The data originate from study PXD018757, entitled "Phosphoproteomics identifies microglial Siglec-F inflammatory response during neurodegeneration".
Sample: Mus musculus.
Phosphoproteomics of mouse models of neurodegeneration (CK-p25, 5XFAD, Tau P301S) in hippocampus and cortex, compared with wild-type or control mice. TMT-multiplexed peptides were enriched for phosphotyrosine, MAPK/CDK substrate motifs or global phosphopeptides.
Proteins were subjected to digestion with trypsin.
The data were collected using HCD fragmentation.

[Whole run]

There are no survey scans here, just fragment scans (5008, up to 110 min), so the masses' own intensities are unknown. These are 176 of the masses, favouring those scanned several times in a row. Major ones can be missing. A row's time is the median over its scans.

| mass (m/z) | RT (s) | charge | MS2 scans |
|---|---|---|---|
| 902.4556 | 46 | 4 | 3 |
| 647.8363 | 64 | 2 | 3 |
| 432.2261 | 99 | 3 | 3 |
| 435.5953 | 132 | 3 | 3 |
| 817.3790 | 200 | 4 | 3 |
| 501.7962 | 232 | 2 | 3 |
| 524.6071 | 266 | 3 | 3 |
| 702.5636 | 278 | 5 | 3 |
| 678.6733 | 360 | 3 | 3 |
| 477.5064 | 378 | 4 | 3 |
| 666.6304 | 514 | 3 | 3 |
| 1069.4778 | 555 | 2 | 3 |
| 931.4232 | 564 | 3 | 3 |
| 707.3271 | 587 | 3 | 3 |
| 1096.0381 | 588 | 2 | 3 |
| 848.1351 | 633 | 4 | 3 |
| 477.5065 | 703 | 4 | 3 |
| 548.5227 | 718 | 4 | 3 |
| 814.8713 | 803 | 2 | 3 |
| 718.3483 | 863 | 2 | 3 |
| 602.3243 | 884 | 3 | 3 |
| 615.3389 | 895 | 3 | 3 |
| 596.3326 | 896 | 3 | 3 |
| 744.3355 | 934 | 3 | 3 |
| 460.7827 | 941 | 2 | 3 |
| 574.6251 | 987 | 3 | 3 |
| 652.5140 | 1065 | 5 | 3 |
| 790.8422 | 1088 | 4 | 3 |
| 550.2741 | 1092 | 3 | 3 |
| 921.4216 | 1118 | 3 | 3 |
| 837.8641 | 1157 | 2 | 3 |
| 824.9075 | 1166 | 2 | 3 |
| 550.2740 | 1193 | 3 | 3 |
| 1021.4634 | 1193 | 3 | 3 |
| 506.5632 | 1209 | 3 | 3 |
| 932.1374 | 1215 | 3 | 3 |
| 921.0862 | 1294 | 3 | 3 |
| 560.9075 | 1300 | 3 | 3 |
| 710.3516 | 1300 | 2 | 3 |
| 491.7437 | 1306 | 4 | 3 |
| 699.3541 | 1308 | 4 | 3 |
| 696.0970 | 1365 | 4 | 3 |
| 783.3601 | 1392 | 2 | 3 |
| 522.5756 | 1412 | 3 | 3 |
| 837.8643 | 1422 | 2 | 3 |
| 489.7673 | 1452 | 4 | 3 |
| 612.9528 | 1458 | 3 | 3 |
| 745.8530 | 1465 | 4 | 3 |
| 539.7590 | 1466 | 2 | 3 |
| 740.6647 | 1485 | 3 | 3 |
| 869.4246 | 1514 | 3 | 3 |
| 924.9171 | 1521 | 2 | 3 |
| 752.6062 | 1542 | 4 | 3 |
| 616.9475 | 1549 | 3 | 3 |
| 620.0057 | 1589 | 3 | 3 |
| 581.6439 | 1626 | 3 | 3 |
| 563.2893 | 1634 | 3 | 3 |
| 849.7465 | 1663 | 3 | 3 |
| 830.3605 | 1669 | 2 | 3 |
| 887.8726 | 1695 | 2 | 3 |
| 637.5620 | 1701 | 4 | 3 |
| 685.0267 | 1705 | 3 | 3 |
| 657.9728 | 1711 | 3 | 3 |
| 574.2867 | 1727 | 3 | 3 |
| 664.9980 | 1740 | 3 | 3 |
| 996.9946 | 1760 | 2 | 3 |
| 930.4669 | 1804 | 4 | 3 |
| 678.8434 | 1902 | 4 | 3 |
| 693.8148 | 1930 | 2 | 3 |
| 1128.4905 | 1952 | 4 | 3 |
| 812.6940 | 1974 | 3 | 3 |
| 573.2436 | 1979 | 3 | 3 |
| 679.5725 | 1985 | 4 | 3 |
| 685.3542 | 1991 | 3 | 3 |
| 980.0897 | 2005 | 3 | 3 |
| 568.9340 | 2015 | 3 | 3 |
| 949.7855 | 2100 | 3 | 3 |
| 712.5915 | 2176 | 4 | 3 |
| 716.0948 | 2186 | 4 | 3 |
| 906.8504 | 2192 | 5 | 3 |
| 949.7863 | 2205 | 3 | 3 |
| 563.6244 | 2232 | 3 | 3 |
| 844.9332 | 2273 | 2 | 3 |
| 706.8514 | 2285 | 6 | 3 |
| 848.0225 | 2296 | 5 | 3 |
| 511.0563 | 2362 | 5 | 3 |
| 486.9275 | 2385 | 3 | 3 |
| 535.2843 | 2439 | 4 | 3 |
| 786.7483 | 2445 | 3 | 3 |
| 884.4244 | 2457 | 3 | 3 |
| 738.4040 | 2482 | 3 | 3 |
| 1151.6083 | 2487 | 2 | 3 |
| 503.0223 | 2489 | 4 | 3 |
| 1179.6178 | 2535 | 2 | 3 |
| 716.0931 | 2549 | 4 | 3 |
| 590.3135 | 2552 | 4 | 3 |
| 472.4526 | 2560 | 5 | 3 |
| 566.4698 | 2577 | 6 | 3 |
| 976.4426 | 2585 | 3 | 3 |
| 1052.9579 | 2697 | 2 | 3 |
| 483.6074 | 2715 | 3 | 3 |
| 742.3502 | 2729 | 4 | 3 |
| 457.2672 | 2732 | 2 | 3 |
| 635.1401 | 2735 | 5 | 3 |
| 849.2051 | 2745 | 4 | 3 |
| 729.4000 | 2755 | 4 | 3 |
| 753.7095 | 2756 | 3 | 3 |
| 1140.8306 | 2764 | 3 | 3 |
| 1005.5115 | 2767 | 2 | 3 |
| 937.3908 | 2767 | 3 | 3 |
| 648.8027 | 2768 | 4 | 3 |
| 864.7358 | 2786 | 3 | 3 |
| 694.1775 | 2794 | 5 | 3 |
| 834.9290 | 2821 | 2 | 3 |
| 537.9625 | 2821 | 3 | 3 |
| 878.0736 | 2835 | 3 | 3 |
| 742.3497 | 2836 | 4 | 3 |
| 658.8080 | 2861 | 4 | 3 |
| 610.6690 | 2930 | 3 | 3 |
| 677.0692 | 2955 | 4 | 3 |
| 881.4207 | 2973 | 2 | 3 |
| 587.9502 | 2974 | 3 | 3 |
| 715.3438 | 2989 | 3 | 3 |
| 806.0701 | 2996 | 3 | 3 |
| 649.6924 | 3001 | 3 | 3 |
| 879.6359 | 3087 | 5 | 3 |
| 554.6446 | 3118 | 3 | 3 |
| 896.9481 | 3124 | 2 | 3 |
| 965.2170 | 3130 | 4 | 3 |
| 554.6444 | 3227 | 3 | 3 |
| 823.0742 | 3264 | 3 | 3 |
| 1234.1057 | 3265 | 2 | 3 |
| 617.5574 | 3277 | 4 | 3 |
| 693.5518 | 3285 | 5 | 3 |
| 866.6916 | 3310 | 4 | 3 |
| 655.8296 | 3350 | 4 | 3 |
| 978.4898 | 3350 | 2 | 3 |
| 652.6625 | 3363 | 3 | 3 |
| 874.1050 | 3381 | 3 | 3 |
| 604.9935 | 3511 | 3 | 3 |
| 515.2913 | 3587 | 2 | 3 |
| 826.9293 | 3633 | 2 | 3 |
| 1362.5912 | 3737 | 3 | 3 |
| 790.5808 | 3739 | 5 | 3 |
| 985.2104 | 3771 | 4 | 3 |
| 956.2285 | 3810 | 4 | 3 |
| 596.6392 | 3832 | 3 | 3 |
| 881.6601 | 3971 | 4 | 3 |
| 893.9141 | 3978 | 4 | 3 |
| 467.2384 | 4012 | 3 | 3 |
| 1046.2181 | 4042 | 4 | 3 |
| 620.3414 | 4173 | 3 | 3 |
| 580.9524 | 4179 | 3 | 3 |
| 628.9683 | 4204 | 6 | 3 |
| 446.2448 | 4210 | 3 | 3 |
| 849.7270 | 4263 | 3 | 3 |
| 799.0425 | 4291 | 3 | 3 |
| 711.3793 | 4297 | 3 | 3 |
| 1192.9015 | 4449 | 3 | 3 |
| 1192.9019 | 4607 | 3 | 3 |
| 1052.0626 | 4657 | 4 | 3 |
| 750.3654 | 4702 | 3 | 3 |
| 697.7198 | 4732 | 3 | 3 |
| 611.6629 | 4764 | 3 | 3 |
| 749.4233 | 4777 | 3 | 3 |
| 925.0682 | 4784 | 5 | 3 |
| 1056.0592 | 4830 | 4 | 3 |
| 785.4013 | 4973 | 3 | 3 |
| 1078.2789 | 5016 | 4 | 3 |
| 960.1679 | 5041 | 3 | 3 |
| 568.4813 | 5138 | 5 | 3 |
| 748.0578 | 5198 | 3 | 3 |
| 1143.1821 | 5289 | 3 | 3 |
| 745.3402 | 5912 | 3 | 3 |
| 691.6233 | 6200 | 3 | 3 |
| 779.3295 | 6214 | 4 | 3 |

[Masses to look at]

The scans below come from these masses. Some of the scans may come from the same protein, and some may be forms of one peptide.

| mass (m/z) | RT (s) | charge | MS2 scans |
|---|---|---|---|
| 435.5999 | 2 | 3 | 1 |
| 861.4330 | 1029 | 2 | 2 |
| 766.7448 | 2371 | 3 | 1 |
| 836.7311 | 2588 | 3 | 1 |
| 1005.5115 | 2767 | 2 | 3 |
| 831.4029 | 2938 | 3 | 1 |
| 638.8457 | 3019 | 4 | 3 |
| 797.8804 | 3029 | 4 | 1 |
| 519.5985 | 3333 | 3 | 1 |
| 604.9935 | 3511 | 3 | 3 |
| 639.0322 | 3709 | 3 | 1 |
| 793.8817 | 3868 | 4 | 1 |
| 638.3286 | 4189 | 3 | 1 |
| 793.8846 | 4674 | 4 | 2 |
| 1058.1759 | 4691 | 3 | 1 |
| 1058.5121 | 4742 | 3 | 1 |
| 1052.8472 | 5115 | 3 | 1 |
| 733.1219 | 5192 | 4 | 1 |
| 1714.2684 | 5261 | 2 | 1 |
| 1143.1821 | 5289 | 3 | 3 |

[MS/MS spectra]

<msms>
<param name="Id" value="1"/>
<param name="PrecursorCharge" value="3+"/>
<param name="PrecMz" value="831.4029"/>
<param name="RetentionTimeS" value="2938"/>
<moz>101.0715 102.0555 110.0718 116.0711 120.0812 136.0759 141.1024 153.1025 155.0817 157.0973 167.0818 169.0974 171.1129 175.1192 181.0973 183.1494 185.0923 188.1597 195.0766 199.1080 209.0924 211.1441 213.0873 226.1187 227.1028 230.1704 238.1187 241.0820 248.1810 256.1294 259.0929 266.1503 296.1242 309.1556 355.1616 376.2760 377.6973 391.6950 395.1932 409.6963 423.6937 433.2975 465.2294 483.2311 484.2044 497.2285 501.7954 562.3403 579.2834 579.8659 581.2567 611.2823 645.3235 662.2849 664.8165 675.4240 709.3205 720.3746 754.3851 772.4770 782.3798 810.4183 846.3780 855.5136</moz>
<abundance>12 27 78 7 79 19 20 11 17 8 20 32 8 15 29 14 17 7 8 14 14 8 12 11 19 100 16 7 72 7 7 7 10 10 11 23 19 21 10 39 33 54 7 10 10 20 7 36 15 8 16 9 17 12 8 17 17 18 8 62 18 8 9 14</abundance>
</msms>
Peak identities:
102.0555	immonium E
110.0718	immonium H
120.0812	immonium F
230.1704	whole tag
376.2760	y1
423.6937	b5++
433.2975	y2
497.2285	b6++
501.7954	y7-H3PO4++
562.3403	y3
611.2823	b8++
645.3235	b4-CH4SO
675.4240	y4
709.3205	b4
772.4770	y5
782.3798	b5-CH4SO
846.3780	b5
855.5136	y6-H3PO4
Possible sequences:
* (+229.16)-M(+15.99)MNSHFLDGNFT(+79.97)PLEGK(+229.16) 80%
* (+229.16)-MM(+15.99)NSHFLDGNFT(+79.97)PLEGK(+229.16) 20%

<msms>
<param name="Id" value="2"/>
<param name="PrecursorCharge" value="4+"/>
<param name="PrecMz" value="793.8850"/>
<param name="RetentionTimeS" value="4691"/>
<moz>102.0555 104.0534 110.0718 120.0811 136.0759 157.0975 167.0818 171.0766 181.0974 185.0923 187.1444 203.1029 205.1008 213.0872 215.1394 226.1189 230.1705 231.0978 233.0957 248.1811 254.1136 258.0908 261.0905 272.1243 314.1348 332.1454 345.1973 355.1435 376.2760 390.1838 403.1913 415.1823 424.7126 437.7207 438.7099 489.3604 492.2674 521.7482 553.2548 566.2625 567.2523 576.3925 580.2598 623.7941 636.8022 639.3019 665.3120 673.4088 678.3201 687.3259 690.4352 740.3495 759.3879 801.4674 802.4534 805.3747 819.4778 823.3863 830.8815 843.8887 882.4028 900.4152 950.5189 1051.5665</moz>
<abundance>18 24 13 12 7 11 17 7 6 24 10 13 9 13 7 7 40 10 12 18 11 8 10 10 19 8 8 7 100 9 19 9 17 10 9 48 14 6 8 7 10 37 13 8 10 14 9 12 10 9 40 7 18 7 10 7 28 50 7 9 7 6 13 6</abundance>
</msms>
Peak identities:
102.0555	immonium E
104.0534	immonium M
120.0811	immonium F
185.0923	internal TT-H2O
187.1444	internal IT-CO
203.1029	internal TT
205.1008	internal TM-CO
213.0872	internal TE-H2O
215.1394	internal IT
230.1705	whole tag
231.0978	internal TE
233.0957	internal TM
258.0908	internal PC(+57.02)
261.0905	internal ME
314.1348	internal TTE-H2O
332.1454	internal TTE
345.1973	b1
355.1435	internal PPC(+57.02)
376.2760	y1
489.3604	y2
492.2674	b2
576.3925	y3
639.3019	b3
673.4088	y4-NH3
690.4352	y4
740.3495	b4
801.4674	y5-H2O
802.4534	y5-NH3
819.4778	y5
823.3863	b5-H3PO4
950.5189	y6
1051.5665	y7
Possible sequences:
* (+229.16)-DFM(+15.99)TT(+79.97)PPC(+57.02)ITTETISTTMENSLK(+229.16) 90%

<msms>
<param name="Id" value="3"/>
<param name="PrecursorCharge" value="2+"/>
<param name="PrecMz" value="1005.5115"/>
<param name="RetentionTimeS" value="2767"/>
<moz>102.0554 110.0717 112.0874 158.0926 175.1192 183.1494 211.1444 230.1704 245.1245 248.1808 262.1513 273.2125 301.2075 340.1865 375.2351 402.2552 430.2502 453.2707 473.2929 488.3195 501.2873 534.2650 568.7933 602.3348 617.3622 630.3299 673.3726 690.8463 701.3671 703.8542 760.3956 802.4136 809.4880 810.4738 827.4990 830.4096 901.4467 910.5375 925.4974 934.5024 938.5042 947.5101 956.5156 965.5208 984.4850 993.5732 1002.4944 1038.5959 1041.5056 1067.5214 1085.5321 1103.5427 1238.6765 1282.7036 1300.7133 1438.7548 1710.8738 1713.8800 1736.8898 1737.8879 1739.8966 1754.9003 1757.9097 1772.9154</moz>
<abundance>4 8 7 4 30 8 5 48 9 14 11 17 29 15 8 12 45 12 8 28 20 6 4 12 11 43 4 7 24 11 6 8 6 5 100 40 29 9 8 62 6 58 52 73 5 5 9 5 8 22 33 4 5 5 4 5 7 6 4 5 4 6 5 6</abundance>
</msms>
Peak identities:
102.0554	immonium E
112.0874	immonium R-NH3
158.0926	y1-NH3
175.1192	y1
183.1494	internal PI-CO
211.1444	internal PI
230.1704	whole tag
245.1245	y2-NH3
262.1513	y2
273.2125	a1
301.2075	b1
340.1865	internal PIE
375.2351	y3
402.2552	a2
430.2502	b2
453.2707	internal PIEL
473.2929	a3
488.3195	y4
501.2873	b3
602.3348	a4
617.3622	y5
630.3299	b4
673.3726	a5
690.8463	y12++
701.3671	b5
802.4136	a6
809.4880	y7-H2O
810.4738	y7-NH3
827.4990	y7
830.4096	b6
901.4467	b7
910.5375	y8-H3PO4
956.5156	parent-H3PO4++
984.4850	b8-H2O
1002.4944	b8
1085.5321	b9-H3PO4
1282.7036	y12-H3PO4
Possible sequences:
* (+229.16)-AEAEAEATT(+79.97)PIELISR 98%

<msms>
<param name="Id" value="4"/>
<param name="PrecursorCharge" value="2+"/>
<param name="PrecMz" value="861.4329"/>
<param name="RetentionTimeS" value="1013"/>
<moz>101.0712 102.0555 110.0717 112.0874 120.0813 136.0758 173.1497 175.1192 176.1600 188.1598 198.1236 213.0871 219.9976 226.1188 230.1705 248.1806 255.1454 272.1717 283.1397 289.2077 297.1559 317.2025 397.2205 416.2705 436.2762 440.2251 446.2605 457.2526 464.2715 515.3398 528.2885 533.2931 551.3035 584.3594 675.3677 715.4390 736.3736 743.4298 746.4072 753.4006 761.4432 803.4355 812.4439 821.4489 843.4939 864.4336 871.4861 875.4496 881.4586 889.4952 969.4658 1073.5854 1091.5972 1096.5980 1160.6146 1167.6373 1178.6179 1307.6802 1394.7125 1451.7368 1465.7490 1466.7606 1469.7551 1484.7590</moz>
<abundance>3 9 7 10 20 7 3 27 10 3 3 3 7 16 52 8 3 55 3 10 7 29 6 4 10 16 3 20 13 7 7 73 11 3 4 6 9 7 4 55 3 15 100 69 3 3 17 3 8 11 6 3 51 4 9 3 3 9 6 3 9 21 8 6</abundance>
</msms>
Peak identities:
101.0712	immonium Q
112.0874	immonium R-NH3
120.0813	immonium F
175.1192	y1
198.1236	internal QP-CO
226.1188	internal QP
230.1705	whole tag
283.1397	internal QPG
289.2077	a1
297.1559	internal APQ
317.2025	b1
436.2762	a2
440.2251	y4-NH3
446.2605	b2-H2O
457.2526	y4
464.2715	b2
528.2885	y5
533.2931	b3-H3PO4
736.3736	y8-NH3
743.4298	b5-H3PO4
753.4006	y8
812.4439	parent-H3PO4++
864.4336	y9-NH3
871.4861	b6-H3PO4
881.4586	y9
969.4658	b6
1091.5972	y11
1096.5980	b9-H3PO4
1160.6146	y12-H3PO4
1167.6373	b10-H3PO4
1307.6802	y13-H3PO4
Possible sequences:
* (+229.16)-SFS(+79.97)PLQPGAAPQGR 99%

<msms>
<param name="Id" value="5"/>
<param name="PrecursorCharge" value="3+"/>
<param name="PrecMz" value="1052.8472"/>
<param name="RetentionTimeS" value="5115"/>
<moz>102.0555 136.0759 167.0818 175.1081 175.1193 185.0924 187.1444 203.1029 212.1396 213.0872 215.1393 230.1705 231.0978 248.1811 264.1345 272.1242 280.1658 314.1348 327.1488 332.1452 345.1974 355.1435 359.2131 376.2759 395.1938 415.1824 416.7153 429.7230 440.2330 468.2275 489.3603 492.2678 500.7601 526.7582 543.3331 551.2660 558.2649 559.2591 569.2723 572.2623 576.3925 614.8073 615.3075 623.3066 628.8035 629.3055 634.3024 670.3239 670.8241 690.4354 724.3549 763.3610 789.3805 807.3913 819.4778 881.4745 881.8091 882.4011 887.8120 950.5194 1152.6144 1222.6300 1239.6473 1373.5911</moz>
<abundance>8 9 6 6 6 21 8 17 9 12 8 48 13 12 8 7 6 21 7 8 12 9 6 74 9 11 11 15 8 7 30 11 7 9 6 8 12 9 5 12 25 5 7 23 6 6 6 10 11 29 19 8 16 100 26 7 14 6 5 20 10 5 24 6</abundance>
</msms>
Compared with scan 2, the neutral mass is about 15.99 Da lighter. The peaks in common include scan 2's b1, b2, y1, y2, y3, y4, y5 and y6. Moved by the same mass: scan 2's b3 to 623.3066, b4 to 724.3549.
Peak identities:
102.0555	immonium E
175.1081	internal TT-CO
185.0924	internal TT-H2O
187.1444	internal IT-CO
203.1029	internal TT
213.0872	internal TE-H2O
215.1393	internal IT
230.1705	whole tag
231.0978	internal TE
314.1348	internal TTE-H2O
332.1452	internal TTE
345.1974	b1
355.1435	internal PPC(+57.02)
376.2759	y1
468.2275	internal PPC(+57.02)I
489.3603	y2
492.2678	b2
569.2723	internal PPC(+57.02)IT
576.3925	y3
623.3066	b3
670.3239	internal PPC(+57.02)ITT
690.4354	y4
724.3549	b4
807.3913	b5-H3PO4
819.4778	y5
950.5194	y6
1152.6144	y8
1222.6300	y9-NH3
1239.6473	y9
Possible sequences:
* (+229.16)-DFMTT(+79.97)PPC(+57.02)ITTETISTTMENSLK(+229.16) 85%
* (+229.16)-DFMTTPPC(+57.02)IT(+79.97)TETISTTMENSLK(+229.16) 5%

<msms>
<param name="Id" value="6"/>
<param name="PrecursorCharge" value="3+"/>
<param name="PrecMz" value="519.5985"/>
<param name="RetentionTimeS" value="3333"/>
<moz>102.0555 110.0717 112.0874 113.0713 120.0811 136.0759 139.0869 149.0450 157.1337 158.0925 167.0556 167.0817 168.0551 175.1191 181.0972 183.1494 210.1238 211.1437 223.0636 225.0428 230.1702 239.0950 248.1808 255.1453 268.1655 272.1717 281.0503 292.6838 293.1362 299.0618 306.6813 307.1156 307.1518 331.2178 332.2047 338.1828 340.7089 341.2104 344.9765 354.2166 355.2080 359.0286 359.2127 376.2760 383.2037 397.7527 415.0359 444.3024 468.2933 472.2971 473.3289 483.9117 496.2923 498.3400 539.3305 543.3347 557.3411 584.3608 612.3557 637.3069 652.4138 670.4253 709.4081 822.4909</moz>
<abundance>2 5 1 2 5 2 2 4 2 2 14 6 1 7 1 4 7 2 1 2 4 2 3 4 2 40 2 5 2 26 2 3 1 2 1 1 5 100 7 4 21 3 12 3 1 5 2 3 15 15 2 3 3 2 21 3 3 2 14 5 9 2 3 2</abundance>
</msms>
Peak identities:
102.0555	immonium E
112.0874	immonium R-NH3
158.0925	y1-NH3
175.1191	y1
230.1702	whole tag
255.1453	y2-NH3
272.1717	y2
331.2178	a1
355.2080	y3-H3PO4
359.2127	b1
444.3024	a2
468.2933	y4-H3PO4
472.2971	b2
539.3305	y5-H3PO4
543.3347	b3
612.3557	b4-H3PO4
637.3069	y5
652.4138	y6-H3PO4
709.4081	b5-H3PO4
822.4909	b6-H3PO4
Possible sequences:
* (+229.16)-ELAS(+79.97)PLALT(+79.97)PR 99%

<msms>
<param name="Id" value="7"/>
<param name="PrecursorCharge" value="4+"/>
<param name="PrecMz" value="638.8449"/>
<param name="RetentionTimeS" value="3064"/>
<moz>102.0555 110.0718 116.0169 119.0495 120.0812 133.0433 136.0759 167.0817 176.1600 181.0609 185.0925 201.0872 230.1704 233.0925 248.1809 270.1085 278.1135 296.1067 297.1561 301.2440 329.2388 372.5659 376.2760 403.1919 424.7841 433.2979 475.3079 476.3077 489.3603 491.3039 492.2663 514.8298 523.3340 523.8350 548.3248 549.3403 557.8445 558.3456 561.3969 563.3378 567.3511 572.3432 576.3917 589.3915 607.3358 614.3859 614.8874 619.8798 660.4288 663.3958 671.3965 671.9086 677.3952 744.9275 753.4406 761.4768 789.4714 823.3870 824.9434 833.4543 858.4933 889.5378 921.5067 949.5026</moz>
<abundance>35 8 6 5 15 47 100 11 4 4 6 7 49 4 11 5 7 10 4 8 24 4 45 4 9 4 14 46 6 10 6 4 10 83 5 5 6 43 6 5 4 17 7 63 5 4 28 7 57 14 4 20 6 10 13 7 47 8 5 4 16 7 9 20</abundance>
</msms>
Peak identities:
102.0555	immonium E
120.0812	immonium F
133.0433	immonium C(cam)
136.0759	immonium Y
201.0872	internal AE
230.1704	whole tag
278.1135	internal YN
301.2440	a1
329.2388	b1
376.2760	y1
424.7841	y3++
475.3079	y4++
476.3077	b2
491.3039	y2
514.8298	y5-H2O++
523.8350	y5++
558.3456	y6-H3PO4++
561.3969	a3
589.3915	b3
607.3358	y6++
614.8874	y7-H3PO4++
660.4288	b4
671.3965	internal PTK(+229.16)D
671.9086	y8-H3PO4++
753.4406	y9-H3PO4++
761.4768	a5
789.4714	b5
833.4543	y10-H3PO4++
921.5067	a6
949.5026	b6
Possible sequences:
* (+229.16)-VFLAEC(+57.02)YNLS(+79.97)PTK(+229.16)DK(+229.16) 99%

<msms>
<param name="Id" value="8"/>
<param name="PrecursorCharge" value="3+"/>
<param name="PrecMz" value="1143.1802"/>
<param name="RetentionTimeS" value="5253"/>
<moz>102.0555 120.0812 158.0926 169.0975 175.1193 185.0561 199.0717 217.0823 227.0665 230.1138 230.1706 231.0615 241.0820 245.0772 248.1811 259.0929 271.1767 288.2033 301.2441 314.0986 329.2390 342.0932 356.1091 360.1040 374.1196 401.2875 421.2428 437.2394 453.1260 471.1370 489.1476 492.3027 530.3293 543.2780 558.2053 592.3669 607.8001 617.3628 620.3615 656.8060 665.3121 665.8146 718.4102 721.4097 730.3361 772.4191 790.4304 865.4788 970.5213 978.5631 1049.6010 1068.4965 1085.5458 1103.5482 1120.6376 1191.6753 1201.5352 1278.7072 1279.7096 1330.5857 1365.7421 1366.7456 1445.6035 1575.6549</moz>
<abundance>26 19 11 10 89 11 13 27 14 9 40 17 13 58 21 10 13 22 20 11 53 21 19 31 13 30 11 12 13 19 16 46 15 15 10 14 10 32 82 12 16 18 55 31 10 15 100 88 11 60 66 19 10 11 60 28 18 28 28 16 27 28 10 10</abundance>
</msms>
Peak identities:
102.0555	immonium E
120.0812	immonium F
158.0926	y1-NH3
175.1193	y1
199.0717	internal TD-H2O
217.0823	internal TD
227.0665	internal DE-H2O
230.1138	internal QT
230.1706	whole tag
231.0615	internal DD
241.0820	internal EE-H2O
245.0772	internal DE
259.0929	internal EE
271.1767	y2-NH3
288.2033	y2
301.2441	a1
329.2390	b1
342.0932	internal DED-H2O
356.1091	internal EDE-H2O
360.1040	internal DED
374.1196	internal EDE
401.2875	y3
489.1476	internal DEDE
492.3027	b2
530.3293	y4
558.2053	internal PTDED
592.3669	a3
617.3628	y5
620.3615	b3
718.4102	y6
721.4097	b4
790.4304	b5-H3PO4
865.4788	y7
978.5631	y8
1049.6010	y9
1068.4965	b7-H2O
1120.6376	y10
1191.6753	y11
1201.5352	b8
1278.7072	y12
1279.7096	y12 iso1
1330.5857	b9
1365.7421	y13
1366.7456	y13 iso1
1445.6035	b10
Possible sequences:
* (+229.16)-VYQTS(+79.97)PTDEDEEDDESSAAALFTSELLR 98%

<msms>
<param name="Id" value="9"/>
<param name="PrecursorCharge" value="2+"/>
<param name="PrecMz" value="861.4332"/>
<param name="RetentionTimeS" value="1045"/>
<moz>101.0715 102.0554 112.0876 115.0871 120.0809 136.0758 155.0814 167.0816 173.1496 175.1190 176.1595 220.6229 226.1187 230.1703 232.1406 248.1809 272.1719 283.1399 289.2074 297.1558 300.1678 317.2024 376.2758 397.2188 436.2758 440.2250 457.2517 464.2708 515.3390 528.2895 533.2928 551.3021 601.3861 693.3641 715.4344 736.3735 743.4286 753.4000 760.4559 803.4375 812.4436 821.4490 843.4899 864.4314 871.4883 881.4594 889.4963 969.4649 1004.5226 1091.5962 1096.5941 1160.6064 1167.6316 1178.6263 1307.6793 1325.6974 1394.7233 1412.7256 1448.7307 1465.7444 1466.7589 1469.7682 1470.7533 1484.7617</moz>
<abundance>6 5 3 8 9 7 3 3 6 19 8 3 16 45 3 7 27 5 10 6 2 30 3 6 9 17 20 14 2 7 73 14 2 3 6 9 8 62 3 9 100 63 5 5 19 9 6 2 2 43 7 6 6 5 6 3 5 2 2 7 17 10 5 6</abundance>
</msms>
Same precursor as scan 4. Shared peaks include scan 4's b2, b6, y1, y4, y5, y8, y9 and y11.
Peak identities:
101.0715	immonium Q
112.0876	immonium R-NH3
120.0809	immonium F
155.0814	internal PG
175.1190	y1
226.1187	internal QP
230.1703	whole tag
232.1406	y2
283.1399	internal QPG
289.2074	a1
297.1558	internal APQ
317.2024	b1
436.2758	a2
440.2250	y4-NH3
457.2517	y4
464.2708	b2
528.2895	y5
533.2928	b3-H3PO4
736.3735	y8-NH3
743.4286	b5-H3PO4
753.4000	y8
812.4436	parent-H3PO4++
864.4314	y9-NH3
871.4883	b6-H3PO4
881.4594	y9
969.4649	b6
1091.5962	y11
1096.5941	b9-H3PO4
1167.6316	b10-H3PO4
1307.6793	y13-H3PO4
Possible sequences:
* (+229.16)-SFS(+79.97)PLQPGAAPQGR 99%

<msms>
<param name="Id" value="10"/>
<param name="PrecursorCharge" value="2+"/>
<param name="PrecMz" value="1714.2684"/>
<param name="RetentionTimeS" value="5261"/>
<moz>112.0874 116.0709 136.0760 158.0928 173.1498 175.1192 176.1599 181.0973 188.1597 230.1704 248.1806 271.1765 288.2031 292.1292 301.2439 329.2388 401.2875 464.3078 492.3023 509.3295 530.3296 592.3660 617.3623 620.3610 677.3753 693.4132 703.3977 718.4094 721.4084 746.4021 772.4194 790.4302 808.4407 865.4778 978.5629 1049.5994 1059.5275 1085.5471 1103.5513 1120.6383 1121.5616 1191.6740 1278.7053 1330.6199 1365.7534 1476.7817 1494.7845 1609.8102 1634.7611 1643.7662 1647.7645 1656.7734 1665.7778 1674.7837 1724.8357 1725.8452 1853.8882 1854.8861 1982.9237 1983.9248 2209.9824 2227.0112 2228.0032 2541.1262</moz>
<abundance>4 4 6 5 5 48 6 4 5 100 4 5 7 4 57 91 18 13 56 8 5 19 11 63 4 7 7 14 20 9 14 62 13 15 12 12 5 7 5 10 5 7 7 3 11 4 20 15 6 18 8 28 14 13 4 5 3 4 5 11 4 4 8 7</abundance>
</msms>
The same neutral mass as scan 8, in a different charge state and at about the same time. A modification may sit on another residue here, which would move the fragments between the two sites. Shared peaks include scan 8's y5, y6, y7, y8, y9, y10, y11 and y12.
Peak identities:
112.0874	immonium R-NH3
136.0760	immonium Y
158.0928	y1-NH3
175.1192	y1
230.1704	whole tag
271.1765	y2-NH3
288.2031	y2
292.1292	internal YQ
301.2439	a1
329.2388	b1
401.2875	y3
464.3078	a2
492.3023	b2
530.3296	y4
592.3660	a3
617.3623	y5
620.3610	b3
693.4132	a4
703.3977	b4-H2O
718.4094	y6
721.4084	b4
790.4302	b5-H2O
808.4407	b5
865.4778	y7
978.5629	y8
1049.5994	y9
1103.5513	b8-H3PO4
1120.6383	y10
1191.6740	y11
1278.7053	y12
1476.7817	y14-H2O
1494.7845	y14
1609.8102	y15
1724.8357	y16
1725.8452	y16 iso1
1853.8882	y17
1854.8861	y17 iso1
1982.9237	y18
1983.9248	y18 iso1
2209.9824	y20-NH3
Possible sequences:
* (+229.16)-VYQTSPT(+79.97)DEDEEDDESSAAALFTSELLR 85%
* (+229.16)-VYQTS(+79.97)PTDEDEEDDESSAAALFTSELLR 15%

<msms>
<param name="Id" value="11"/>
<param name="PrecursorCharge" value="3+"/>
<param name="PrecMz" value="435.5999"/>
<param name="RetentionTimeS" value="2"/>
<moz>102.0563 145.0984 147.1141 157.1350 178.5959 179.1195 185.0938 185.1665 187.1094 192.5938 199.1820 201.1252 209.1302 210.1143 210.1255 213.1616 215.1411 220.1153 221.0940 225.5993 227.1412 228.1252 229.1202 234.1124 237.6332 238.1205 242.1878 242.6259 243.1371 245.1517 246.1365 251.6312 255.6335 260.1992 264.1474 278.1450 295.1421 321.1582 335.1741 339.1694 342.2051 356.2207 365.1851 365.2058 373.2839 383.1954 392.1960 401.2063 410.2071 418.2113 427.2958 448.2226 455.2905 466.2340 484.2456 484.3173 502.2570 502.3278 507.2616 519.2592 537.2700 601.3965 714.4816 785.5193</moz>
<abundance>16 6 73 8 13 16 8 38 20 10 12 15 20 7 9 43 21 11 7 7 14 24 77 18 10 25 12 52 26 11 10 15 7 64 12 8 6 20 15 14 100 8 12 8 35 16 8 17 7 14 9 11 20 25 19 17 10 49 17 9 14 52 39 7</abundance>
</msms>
Peak identities:
209.1302	a2
519.2592	b5
Possible sequences:
* (+42.01)-PPPANLPSLK(+229.16) 25%

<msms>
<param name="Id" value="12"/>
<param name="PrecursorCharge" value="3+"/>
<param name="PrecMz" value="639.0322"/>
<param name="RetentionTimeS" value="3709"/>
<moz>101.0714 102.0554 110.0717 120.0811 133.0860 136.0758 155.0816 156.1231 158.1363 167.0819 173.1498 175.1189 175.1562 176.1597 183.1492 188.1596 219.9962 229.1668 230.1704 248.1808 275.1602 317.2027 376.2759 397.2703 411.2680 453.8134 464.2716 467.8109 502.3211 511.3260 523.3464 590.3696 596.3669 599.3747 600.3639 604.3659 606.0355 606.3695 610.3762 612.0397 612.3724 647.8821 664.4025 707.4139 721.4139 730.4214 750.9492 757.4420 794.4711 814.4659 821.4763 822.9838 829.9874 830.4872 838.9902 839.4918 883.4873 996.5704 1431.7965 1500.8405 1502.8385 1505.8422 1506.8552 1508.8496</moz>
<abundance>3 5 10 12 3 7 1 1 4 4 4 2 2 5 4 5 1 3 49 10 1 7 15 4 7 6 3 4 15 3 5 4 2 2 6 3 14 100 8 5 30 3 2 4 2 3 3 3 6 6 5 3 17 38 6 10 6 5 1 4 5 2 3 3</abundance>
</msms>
Peak identities:
120.0811	immonium F
230.1704	whole tag
317.2027	b1
376.2759	y1
411.2680	b3++
464.2716	b2
467.8109	b4++
502.3211	b5-H3PO4++
523.3464	y2
604.3659	b7-H3PO4++
606.3695	parent-H3PO4+++
610.3762	y3
647.8821	b8-H3PO4++
721.4139	b9-H3PO4++
750.9492	y9-H3PO4++
757.4420	y4
814.4659	y5
883.4873	y6-H3PO4
996.5704	y7-H3PO4
Possible sequences:
* (+229.16)-SFK(+229.16)LS(+79.97)GFSFK(+229.16) 99%

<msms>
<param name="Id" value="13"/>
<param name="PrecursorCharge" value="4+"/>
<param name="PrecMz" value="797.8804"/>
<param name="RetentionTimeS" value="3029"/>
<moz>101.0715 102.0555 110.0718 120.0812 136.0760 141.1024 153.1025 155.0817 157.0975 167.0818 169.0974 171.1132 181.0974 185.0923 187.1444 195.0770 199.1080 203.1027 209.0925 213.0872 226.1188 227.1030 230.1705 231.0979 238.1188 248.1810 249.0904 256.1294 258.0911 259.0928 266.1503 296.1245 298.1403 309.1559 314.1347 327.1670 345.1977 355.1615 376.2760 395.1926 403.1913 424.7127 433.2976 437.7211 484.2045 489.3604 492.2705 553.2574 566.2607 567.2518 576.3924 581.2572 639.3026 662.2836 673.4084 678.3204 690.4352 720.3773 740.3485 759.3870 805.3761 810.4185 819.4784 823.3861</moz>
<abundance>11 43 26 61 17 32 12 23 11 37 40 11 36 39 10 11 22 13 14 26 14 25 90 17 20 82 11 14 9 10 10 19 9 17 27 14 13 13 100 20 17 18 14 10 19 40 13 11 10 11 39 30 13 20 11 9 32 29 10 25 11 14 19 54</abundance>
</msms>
Relative to scan 2, this peptide measures about 15.98 Da heavier. Shared peaks include that scan's b2, b3, b4, y1, y2, y3, y4 and y5.
Peak identities:
102.0555	immonium E
120.0812	immonium F
230.1705	whole tag
345.1977	b1
376.2760	y1
489.3604	y2
492.2705	b2
576.3924	y3
639.3026	b3
673.4084	y4-NH3
690.4352	y4
740.3485	b4
819.4784	y5
823.3861	b5-H3PO4
Possible sequences:
* (+229.16)-DFM(+15.99)TT(+79.97)PPC(+57.02)ITTETISTTM(+15.99)ENSLK(+229.16) 80%

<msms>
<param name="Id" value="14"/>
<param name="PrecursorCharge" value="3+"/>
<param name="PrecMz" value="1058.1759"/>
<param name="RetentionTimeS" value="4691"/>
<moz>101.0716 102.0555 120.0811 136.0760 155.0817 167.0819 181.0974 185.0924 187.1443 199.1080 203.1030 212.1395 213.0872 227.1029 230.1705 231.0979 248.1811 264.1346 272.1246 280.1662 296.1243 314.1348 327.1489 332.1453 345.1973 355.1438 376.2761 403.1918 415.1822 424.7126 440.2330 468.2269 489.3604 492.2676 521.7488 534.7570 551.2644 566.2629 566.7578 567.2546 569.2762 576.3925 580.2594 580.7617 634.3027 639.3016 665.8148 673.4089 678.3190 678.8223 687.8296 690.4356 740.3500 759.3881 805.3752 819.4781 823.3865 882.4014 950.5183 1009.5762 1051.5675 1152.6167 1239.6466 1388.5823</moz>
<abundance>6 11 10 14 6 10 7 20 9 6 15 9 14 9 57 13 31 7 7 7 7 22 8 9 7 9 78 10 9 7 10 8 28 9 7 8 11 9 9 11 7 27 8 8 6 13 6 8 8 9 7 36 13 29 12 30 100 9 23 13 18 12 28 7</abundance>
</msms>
Same neutral mass as scan 2, at another charge and at about the same time. Shared peaks include scan 2's b4, y1, y2, y3, y4, y5, y6 and y7.
Peak identities:
102.0555	immonium E
120.0811	immonium F
185.0924	internal TT-H2O
203.1030	internal TT
213.0872	internal TE-H2O
230.1705	whole tag
231.0979	internal TE
314.1348	internal TTE-H2O
332.1453	internal TTE
345.1973	b1
355.1438	internal PPC(+57.02)
376.2761	y1
468.2269	internal PPC(+57.02)I
489.3604	y2
492.2676	b2
569.2762	internal PPC(+57.02)IT
576.3925	y3
639.3016	b3
673.4089	y4-NH3
690.4356	y4
740.3500	b4
819.4781	y5
823.3865	b5-H3PO4
950.5183	y6
1051.5675	y7
1152.6167	y8
1239.6466	y9
1388.5823	b9
Possible sequences:
* (+229.16)-DFM(+15.99)TT(+79.97)PPC(+57.02)ITTETISTTMENSLK(+229.16) 95%

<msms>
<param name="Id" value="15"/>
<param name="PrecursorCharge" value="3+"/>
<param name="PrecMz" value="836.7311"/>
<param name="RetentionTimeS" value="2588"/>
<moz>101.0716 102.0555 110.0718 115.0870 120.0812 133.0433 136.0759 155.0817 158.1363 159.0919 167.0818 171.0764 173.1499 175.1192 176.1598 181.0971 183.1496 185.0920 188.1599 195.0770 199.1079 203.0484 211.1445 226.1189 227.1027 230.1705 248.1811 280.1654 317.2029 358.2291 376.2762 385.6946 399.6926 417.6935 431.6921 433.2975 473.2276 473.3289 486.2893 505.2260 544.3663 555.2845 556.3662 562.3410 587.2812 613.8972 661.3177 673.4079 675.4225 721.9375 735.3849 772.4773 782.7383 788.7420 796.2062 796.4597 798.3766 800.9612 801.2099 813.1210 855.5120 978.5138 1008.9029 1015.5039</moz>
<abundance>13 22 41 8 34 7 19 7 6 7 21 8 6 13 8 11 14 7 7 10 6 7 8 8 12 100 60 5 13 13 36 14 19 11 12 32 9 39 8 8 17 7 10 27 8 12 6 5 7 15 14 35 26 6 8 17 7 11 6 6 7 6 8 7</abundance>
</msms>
Peak identities:
102.0555	immonium E
110.0718	immonium H
120.0812	immonium F
230.1705	whole tag
376.2762	y1
431.6921	b5++
433.2975	y2
505.2260	b6++
562.3410	y3
661.3177	b4-CH4SO
675.4225	y4
772.4773	y5
798.3766	b5-CH4SO
855.5120	y6-H3PO4
Possible sequences:
* (+229.16)-M(+15.99)M(+15.99)NSHFLDGNFT(+79.97)PLEGK(+229.16) 98%

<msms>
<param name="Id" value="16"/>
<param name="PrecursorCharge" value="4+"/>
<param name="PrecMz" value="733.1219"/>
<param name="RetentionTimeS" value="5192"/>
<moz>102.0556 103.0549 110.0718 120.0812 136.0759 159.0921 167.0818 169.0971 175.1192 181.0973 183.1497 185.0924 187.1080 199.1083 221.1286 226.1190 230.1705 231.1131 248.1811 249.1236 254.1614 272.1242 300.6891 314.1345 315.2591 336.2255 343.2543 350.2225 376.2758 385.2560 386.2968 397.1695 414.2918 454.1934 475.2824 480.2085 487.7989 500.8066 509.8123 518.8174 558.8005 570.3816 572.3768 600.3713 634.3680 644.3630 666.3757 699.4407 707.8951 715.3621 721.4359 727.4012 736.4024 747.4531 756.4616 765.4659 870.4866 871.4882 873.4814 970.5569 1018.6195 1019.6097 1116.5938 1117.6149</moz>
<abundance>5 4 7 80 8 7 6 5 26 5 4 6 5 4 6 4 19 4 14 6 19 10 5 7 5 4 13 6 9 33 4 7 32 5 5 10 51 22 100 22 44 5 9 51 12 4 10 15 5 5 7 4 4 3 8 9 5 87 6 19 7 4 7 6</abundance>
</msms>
Peak identities:
120.0812	immonium F
159.0921	immonium W
175.1192	y1
181.0973	internal PT-H2O
199.1083	internal PT
221.1286	internal FT-CO
230.1705	whole tag
231.1131	internal FT-H2O
249.1236	internal FT
254.1614	internal PR
272.1242	internal VGD
314.1345	internal PTD
315.2591	a1
343.2543	b1
385.2560	y3
386.2968	a2
414.2918	b2
509.8123	y9-H3PO4++
558.8005	y9++
572.3768	a3
600.3713	b3
666.3757	y12-H3PO4++
699.4407	b4
715.3621	y12++
756.4616	b5
765.4659	y7-H3PO4
871.4882	b6
970.5569	b7
1018.6195	y9-H3PO4
1116.5938	y9
Possible sequences:
* (+229.16)-LAWVGDVFTTT(+79.97)PTDPRPLTS(+79.97)PLR 60%
* (+229.16)-LAWVGDVFT(+79.97)TTPTDPRPLTS(+79.97)PLR 10%
* (+229.16)-LAWVGDVFTT(+79.97)TPTDPRPLTS(+79.97)PLR 10%
* (+229.16)-LAWVGDVFTTT(+79.97)PTDPRPLT(+79.97)SPLR 10%

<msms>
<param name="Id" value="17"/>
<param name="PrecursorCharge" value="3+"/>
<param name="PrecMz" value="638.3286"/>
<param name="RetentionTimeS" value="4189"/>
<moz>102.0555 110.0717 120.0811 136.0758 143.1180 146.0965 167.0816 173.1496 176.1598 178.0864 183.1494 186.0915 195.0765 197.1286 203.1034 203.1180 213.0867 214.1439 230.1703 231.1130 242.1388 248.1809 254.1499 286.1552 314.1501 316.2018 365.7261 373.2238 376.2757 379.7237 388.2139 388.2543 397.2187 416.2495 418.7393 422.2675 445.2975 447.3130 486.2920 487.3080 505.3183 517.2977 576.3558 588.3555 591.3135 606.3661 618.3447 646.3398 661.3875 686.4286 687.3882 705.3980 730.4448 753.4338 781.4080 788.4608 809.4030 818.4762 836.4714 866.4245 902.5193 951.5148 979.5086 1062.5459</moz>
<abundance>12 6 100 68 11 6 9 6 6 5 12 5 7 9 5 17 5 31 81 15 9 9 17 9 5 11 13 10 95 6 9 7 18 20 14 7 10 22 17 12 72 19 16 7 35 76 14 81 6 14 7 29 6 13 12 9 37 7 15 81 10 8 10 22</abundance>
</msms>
Peak identities:
102.0555	immonium E
120.0811	immonium F
136.0758	immonium Y
230.1703	whole tag
376.2757	y1
388.2543	a1
416.2495	b1
418.7393	y5-H3PO4++
487.3080	y2-H2O
505.3183	y2
517.2977	b2
588.3555	y3-H2O
606.3661	y3
618.3447	a3
646.3398	b3
753.4338	y4
781.4080	a4
809.4030	b4
836.4714	y5-H3PO4
866.4245	b5
951.5148	a6
979.5086	b6
1062.5459	b7-H3PO4
Possible sequences:
* (+229.16)-WTEYGLT(+79.97)FTEK(+229.16) 99%

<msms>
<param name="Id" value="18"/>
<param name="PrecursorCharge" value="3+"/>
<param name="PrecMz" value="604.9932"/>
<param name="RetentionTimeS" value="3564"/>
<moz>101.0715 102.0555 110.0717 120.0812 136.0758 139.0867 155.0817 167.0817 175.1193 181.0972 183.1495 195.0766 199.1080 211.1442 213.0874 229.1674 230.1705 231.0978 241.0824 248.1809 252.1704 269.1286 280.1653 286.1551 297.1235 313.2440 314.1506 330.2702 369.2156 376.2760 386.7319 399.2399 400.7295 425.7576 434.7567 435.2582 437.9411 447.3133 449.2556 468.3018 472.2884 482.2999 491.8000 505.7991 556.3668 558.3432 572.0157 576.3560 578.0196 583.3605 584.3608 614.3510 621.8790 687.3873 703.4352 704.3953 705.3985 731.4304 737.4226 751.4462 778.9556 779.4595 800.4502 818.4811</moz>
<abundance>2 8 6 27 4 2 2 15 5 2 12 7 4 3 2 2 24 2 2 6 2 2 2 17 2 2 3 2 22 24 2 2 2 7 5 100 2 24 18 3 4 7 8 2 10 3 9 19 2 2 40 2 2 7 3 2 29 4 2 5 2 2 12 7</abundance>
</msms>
Peak identities:
102.0555	immonium E
110.0717	immonium H
230.1705	whole tag
280.1653	y3-NH3++
369.2156	b5++
376.2760	y1
447.3133	y2
558.3432	y3-H2O
576.3560	y3
687.3873	y4-H2O
705.3985	y4
Possible sequences:
* (+229.16)-AHAEVWNAEEAK(+229.16) 90%

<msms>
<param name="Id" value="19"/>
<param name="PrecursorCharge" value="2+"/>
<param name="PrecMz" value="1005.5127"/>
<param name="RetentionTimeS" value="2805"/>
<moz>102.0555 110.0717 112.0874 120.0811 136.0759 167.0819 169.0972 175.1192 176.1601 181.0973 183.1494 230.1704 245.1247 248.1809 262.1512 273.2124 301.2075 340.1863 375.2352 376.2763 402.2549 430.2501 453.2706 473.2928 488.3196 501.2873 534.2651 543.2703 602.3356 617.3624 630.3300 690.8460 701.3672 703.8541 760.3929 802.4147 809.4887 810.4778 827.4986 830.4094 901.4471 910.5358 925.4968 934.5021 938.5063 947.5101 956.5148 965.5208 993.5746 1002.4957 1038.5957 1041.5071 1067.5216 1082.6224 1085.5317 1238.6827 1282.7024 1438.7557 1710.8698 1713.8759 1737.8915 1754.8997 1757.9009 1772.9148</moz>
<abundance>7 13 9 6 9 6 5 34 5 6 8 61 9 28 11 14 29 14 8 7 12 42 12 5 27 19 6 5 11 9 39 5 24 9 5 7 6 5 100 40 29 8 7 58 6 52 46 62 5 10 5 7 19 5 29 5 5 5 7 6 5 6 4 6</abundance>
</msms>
Same precursor as scan 3. Recurring here: that scan's b8, y1, y2, y3, y4, y5, y7 and y12++.
Peak identities:
102.0555	immonium E
112.0874	immonium R-NH3
175.1192	y1
230.1704	whole tag
245.1247	y2-NH3
262.1512	y2
273.2124	a1
301.2075	b1
340.1863	internal PIE
375.2352	y3
402.2549	a2
430.2501	b2
453.2706	internal PIEL
473.2928	a3
488.3196	y4
501.2873	b3
602.3356	a4
617.3624	y5
630.3300	b4
690.8460	y12++
701.3672	b5
802.4147	a6
809.4887	y7-H2O
810.4778	y7-NH3
827.4986	y7
830.4094	b6
901.4471	b7
910.5358	y8-H3PO4
956.5148	parent-H3PO4++
1002.4957	b8
1082.6224	y10-H3PO4
1085.5317	b9-H3PO4
1282.7024	y12-H3PO4
Possible sequences:
* (+229.16)-AEAEAEATT(+79.97)PIELISR 99%

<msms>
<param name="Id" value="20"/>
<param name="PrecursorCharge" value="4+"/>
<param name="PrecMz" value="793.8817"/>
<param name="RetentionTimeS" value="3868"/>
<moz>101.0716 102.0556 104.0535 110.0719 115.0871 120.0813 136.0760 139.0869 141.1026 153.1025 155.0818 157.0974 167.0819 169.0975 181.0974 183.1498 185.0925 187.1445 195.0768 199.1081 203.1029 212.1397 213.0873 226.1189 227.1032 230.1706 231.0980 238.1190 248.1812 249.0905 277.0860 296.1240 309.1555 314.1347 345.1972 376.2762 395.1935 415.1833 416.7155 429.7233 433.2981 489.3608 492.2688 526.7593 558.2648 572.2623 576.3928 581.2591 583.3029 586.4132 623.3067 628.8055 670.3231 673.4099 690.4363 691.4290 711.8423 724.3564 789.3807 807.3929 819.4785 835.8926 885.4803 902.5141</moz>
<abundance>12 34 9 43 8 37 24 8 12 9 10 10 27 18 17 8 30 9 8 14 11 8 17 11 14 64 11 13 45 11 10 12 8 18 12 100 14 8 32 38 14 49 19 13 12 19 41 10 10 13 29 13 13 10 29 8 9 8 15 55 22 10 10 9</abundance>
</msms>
The same neutral mass as scan 14, at another charge, but 14 min earlier. A modification may sit on another residue here, which would move the fragments between the two sites. The peaks in common include that scan's b1, b2, y1, y2, y3, y4 and y5.
Peak identities:
102.0556	immonium E
104.0535	immonium M
120.0813	immonium F
230.1706	whole tag
345.1972	b1
376.2762	y1
489.3608	y2
492.2688	b2
576.3928	y3
623.3067	b3
670.3231	internal PPC(+57.02)ITT
673.4099	y4-NH3
690.4363	y4
724.3564	b4
789.3807	parent-H2O++++
807.3929	b5-H3PO4
819.4785	y5
902.5141	y6-CH4SO
Possible sequences:
* (+229.16)-DFMTT(+79.97)PPC(+57.02)ITTETISTTM(+15.99)ENSLK(+229.16) 85%

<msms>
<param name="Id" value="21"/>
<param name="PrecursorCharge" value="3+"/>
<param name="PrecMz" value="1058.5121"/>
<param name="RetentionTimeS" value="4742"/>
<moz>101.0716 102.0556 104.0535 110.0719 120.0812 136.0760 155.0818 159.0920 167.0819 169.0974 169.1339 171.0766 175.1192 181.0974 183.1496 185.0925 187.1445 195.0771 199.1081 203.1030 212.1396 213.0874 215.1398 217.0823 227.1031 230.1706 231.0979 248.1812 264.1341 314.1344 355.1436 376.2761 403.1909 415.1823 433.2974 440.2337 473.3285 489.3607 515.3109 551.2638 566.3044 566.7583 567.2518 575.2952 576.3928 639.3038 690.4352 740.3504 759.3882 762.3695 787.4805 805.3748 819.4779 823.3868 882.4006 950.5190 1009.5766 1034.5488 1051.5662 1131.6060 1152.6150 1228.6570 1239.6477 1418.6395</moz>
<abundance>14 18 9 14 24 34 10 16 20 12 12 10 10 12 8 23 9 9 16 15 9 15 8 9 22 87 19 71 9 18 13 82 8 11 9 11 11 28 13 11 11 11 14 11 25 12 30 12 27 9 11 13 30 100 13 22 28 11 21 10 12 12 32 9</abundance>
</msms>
Peak identities:
102.0556	immonium E
104.0535	immonium M
120.0812	immonium F
230.1706	whole tag
355.1436	internal PPC(+57.02)
376.2761	y1
489.3607	y2
576.3928	y3
639.3038	b3
690.4352	y4
740.3504	b4
819.4779	y5
823.3868	b5-H3PO4
950.5190	y6
1034.5488	y7-NH3
1051.5662	y7
1152.6150	y8
1239.6477	y9
Possible sequences:
* (+229.16)-DFM(+15.99)TT(+79.97)PPC(+57.02)ITTETISTTMENSLK(+229.16) isolated at M+1 90%

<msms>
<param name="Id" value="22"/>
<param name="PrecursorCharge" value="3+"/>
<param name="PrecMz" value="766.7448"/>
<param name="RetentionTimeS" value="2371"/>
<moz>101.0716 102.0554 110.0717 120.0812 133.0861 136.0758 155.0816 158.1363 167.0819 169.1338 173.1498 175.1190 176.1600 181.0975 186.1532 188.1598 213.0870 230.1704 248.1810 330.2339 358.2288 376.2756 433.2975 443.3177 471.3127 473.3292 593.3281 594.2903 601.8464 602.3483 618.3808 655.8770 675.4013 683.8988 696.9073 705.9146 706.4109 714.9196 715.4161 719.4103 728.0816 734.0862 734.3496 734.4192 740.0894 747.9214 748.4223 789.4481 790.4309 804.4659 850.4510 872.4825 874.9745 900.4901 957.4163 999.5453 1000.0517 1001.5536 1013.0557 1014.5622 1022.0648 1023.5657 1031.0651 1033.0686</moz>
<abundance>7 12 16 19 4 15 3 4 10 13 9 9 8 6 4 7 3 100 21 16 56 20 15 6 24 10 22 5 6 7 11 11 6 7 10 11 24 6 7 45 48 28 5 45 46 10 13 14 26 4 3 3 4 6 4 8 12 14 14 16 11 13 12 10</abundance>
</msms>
Peak identities:
101.0716	immonium Q
120.0812	immonium F
136.0758	immonium Y
230.1704	whole tag
330.2339	a1
358.2288	b1
376.2756	y1
433.2975	y2
443.3177	a2
471.3127	b2
593.3281	y3
618.3808	b3
655.8770	b7++
675.4013	b4
705.9146	y8-H3PO4++
706.4109	y4
734.0862	parent-H3PO4+++
734.4192	parent-H3PO4+++ iso1
747.9214	b9-H3PO4++
748.4223	b9-H3PO4++ iso1
789.4481	y5-H3PO4
790.4309	b5
804.4659	b10-H3PO4++
Possible sequences:
* (+229.16)-QIFGDYK(+229.16)TT(+79.97)IC(+57.02)GK(+229.16) 90%
* (+229.16)-QIFGDYK(+229.16)T(+79.97)TIC(+57.02)GK(+229.16) 5%

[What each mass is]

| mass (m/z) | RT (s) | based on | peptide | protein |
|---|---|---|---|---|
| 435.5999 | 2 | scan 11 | (+42.01)-PPPANLPSLK(+229.16) (only a guess) | Prrc2a (or a close relative), if the peptide is right |
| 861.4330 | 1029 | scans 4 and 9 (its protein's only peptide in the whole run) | (+229.16)-SFS(+79.97)PLQPGAAPQGR | Atg9a (rests on one peptide) |
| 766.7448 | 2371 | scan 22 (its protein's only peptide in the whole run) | (+229.16)-QIFGDYK(+229.16)TT(+79.97)IC(+57.02)GK(+229.16) (site uncertain) | Plp1 (rests on one peptide) |
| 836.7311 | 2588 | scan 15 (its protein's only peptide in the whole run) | (+229.16)-M(+15.99)M(+15.99)NSHFLDGNFT(+79.97)PLEGK(+229.16) | Slc8a3 (rests on one peptide) |
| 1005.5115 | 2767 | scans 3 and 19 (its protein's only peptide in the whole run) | (+229.16)-AEAEAEATT(+79.97)PIELISR | Igsf9b (rests on one peptide) |
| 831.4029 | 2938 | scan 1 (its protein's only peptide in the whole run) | (+229.16)-M(+15.99)MNSHFLDGNFT(+79.97)PLEGK(+229.16) (site uncertain) | Slc8a3 (rests on one peptide) |
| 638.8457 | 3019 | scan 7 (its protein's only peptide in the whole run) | (+229.16)-VFLAEC(+57.02)YNLS(+79.97)PTK(+229.16)DK(+229.16) | Ntrk3 (rests on one peptide) |
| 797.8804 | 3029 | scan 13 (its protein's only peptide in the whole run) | (+229.16)-DFM(+15.99)TT(+79.97)PPC(+57.02)ITTETISTTM(+15.99)ENSLK(+229.16) (uncertain) | Epb41l1, if the peptide is right (rests on one peptide) |
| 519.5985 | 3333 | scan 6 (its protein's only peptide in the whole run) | (+229.16)-ELAS(+79.97)PLALT(+79.97)PR | Nup210 (rests on one peptide) |
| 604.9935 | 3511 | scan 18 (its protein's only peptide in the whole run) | (+229.16)-AHAEVWNAEEAK(+229.16) | Aipl1 (rests on one peptide) |
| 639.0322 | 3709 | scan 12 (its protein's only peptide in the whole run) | (+229.16)-SFK(+229.16)LS(+79.97)GFSFK(+229.16) | Marcks (rests on one peptide) |
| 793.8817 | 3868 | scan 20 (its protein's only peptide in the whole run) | (+229.16)-DFMTT(+79.97)PPC(+57.02)ITTETISTTM(+15.99)ENSLK(+229.16) | Epb41l1 (rests on one peptide) |
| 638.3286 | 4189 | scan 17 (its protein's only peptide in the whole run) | (+229.16)-WTEYGLT(+79.97)FTEK(+229.16) | Vdac1 (rests on one peptide) |
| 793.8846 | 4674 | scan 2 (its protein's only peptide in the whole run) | (+229.16)-DFM(+15.99)TT(+79.97)PPC(+57.02)ITTETISTTMENSLK(+229.16) | Epb41l1 (rests on one peptide) |
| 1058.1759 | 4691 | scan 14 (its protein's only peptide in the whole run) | (+229.16)-DFM(+15.99)TT(+79.97)PPC(+57.02)ITTETISTTMENSLK(+229.16) | Epb41l1 (rests on one peptide) |
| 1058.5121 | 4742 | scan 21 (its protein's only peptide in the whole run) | (+229.16)-DFM(+15.99)TT(+79.97)PPC(+57.02)ITTETISTTMENSLK(+229.16) isolated at M+1 | Epb41l1 (rests on one peptide) |
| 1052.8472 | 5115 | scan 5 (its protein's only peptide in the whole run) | (+229.16)-DFMTT(+79.97)PPC(+57.02)ITTETISTTMENSLK(+229.16) (site uncertain) | Epb41l1 (rests on one peptide) |
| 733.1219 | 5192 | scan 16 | (+229.16)-LAWVGDVFTTT(+79.97)PTDPRPLTS(+79.97)PLR (site uncertain) | Prrc2a |
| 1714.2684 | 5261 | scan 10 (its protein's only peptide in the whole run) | (+229.16)-VYQTSPT(+79.97)DEDEEDDESSAAALFTSELLR (site uncertain) | Tnik (rests on one peptide) |
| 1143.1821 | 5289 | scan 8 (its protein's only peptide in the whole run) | (+229.16)-VYQTS(+79.97)PTDEDEEDDESSAAALFTSELLR | Tnik (rests on one peptide) |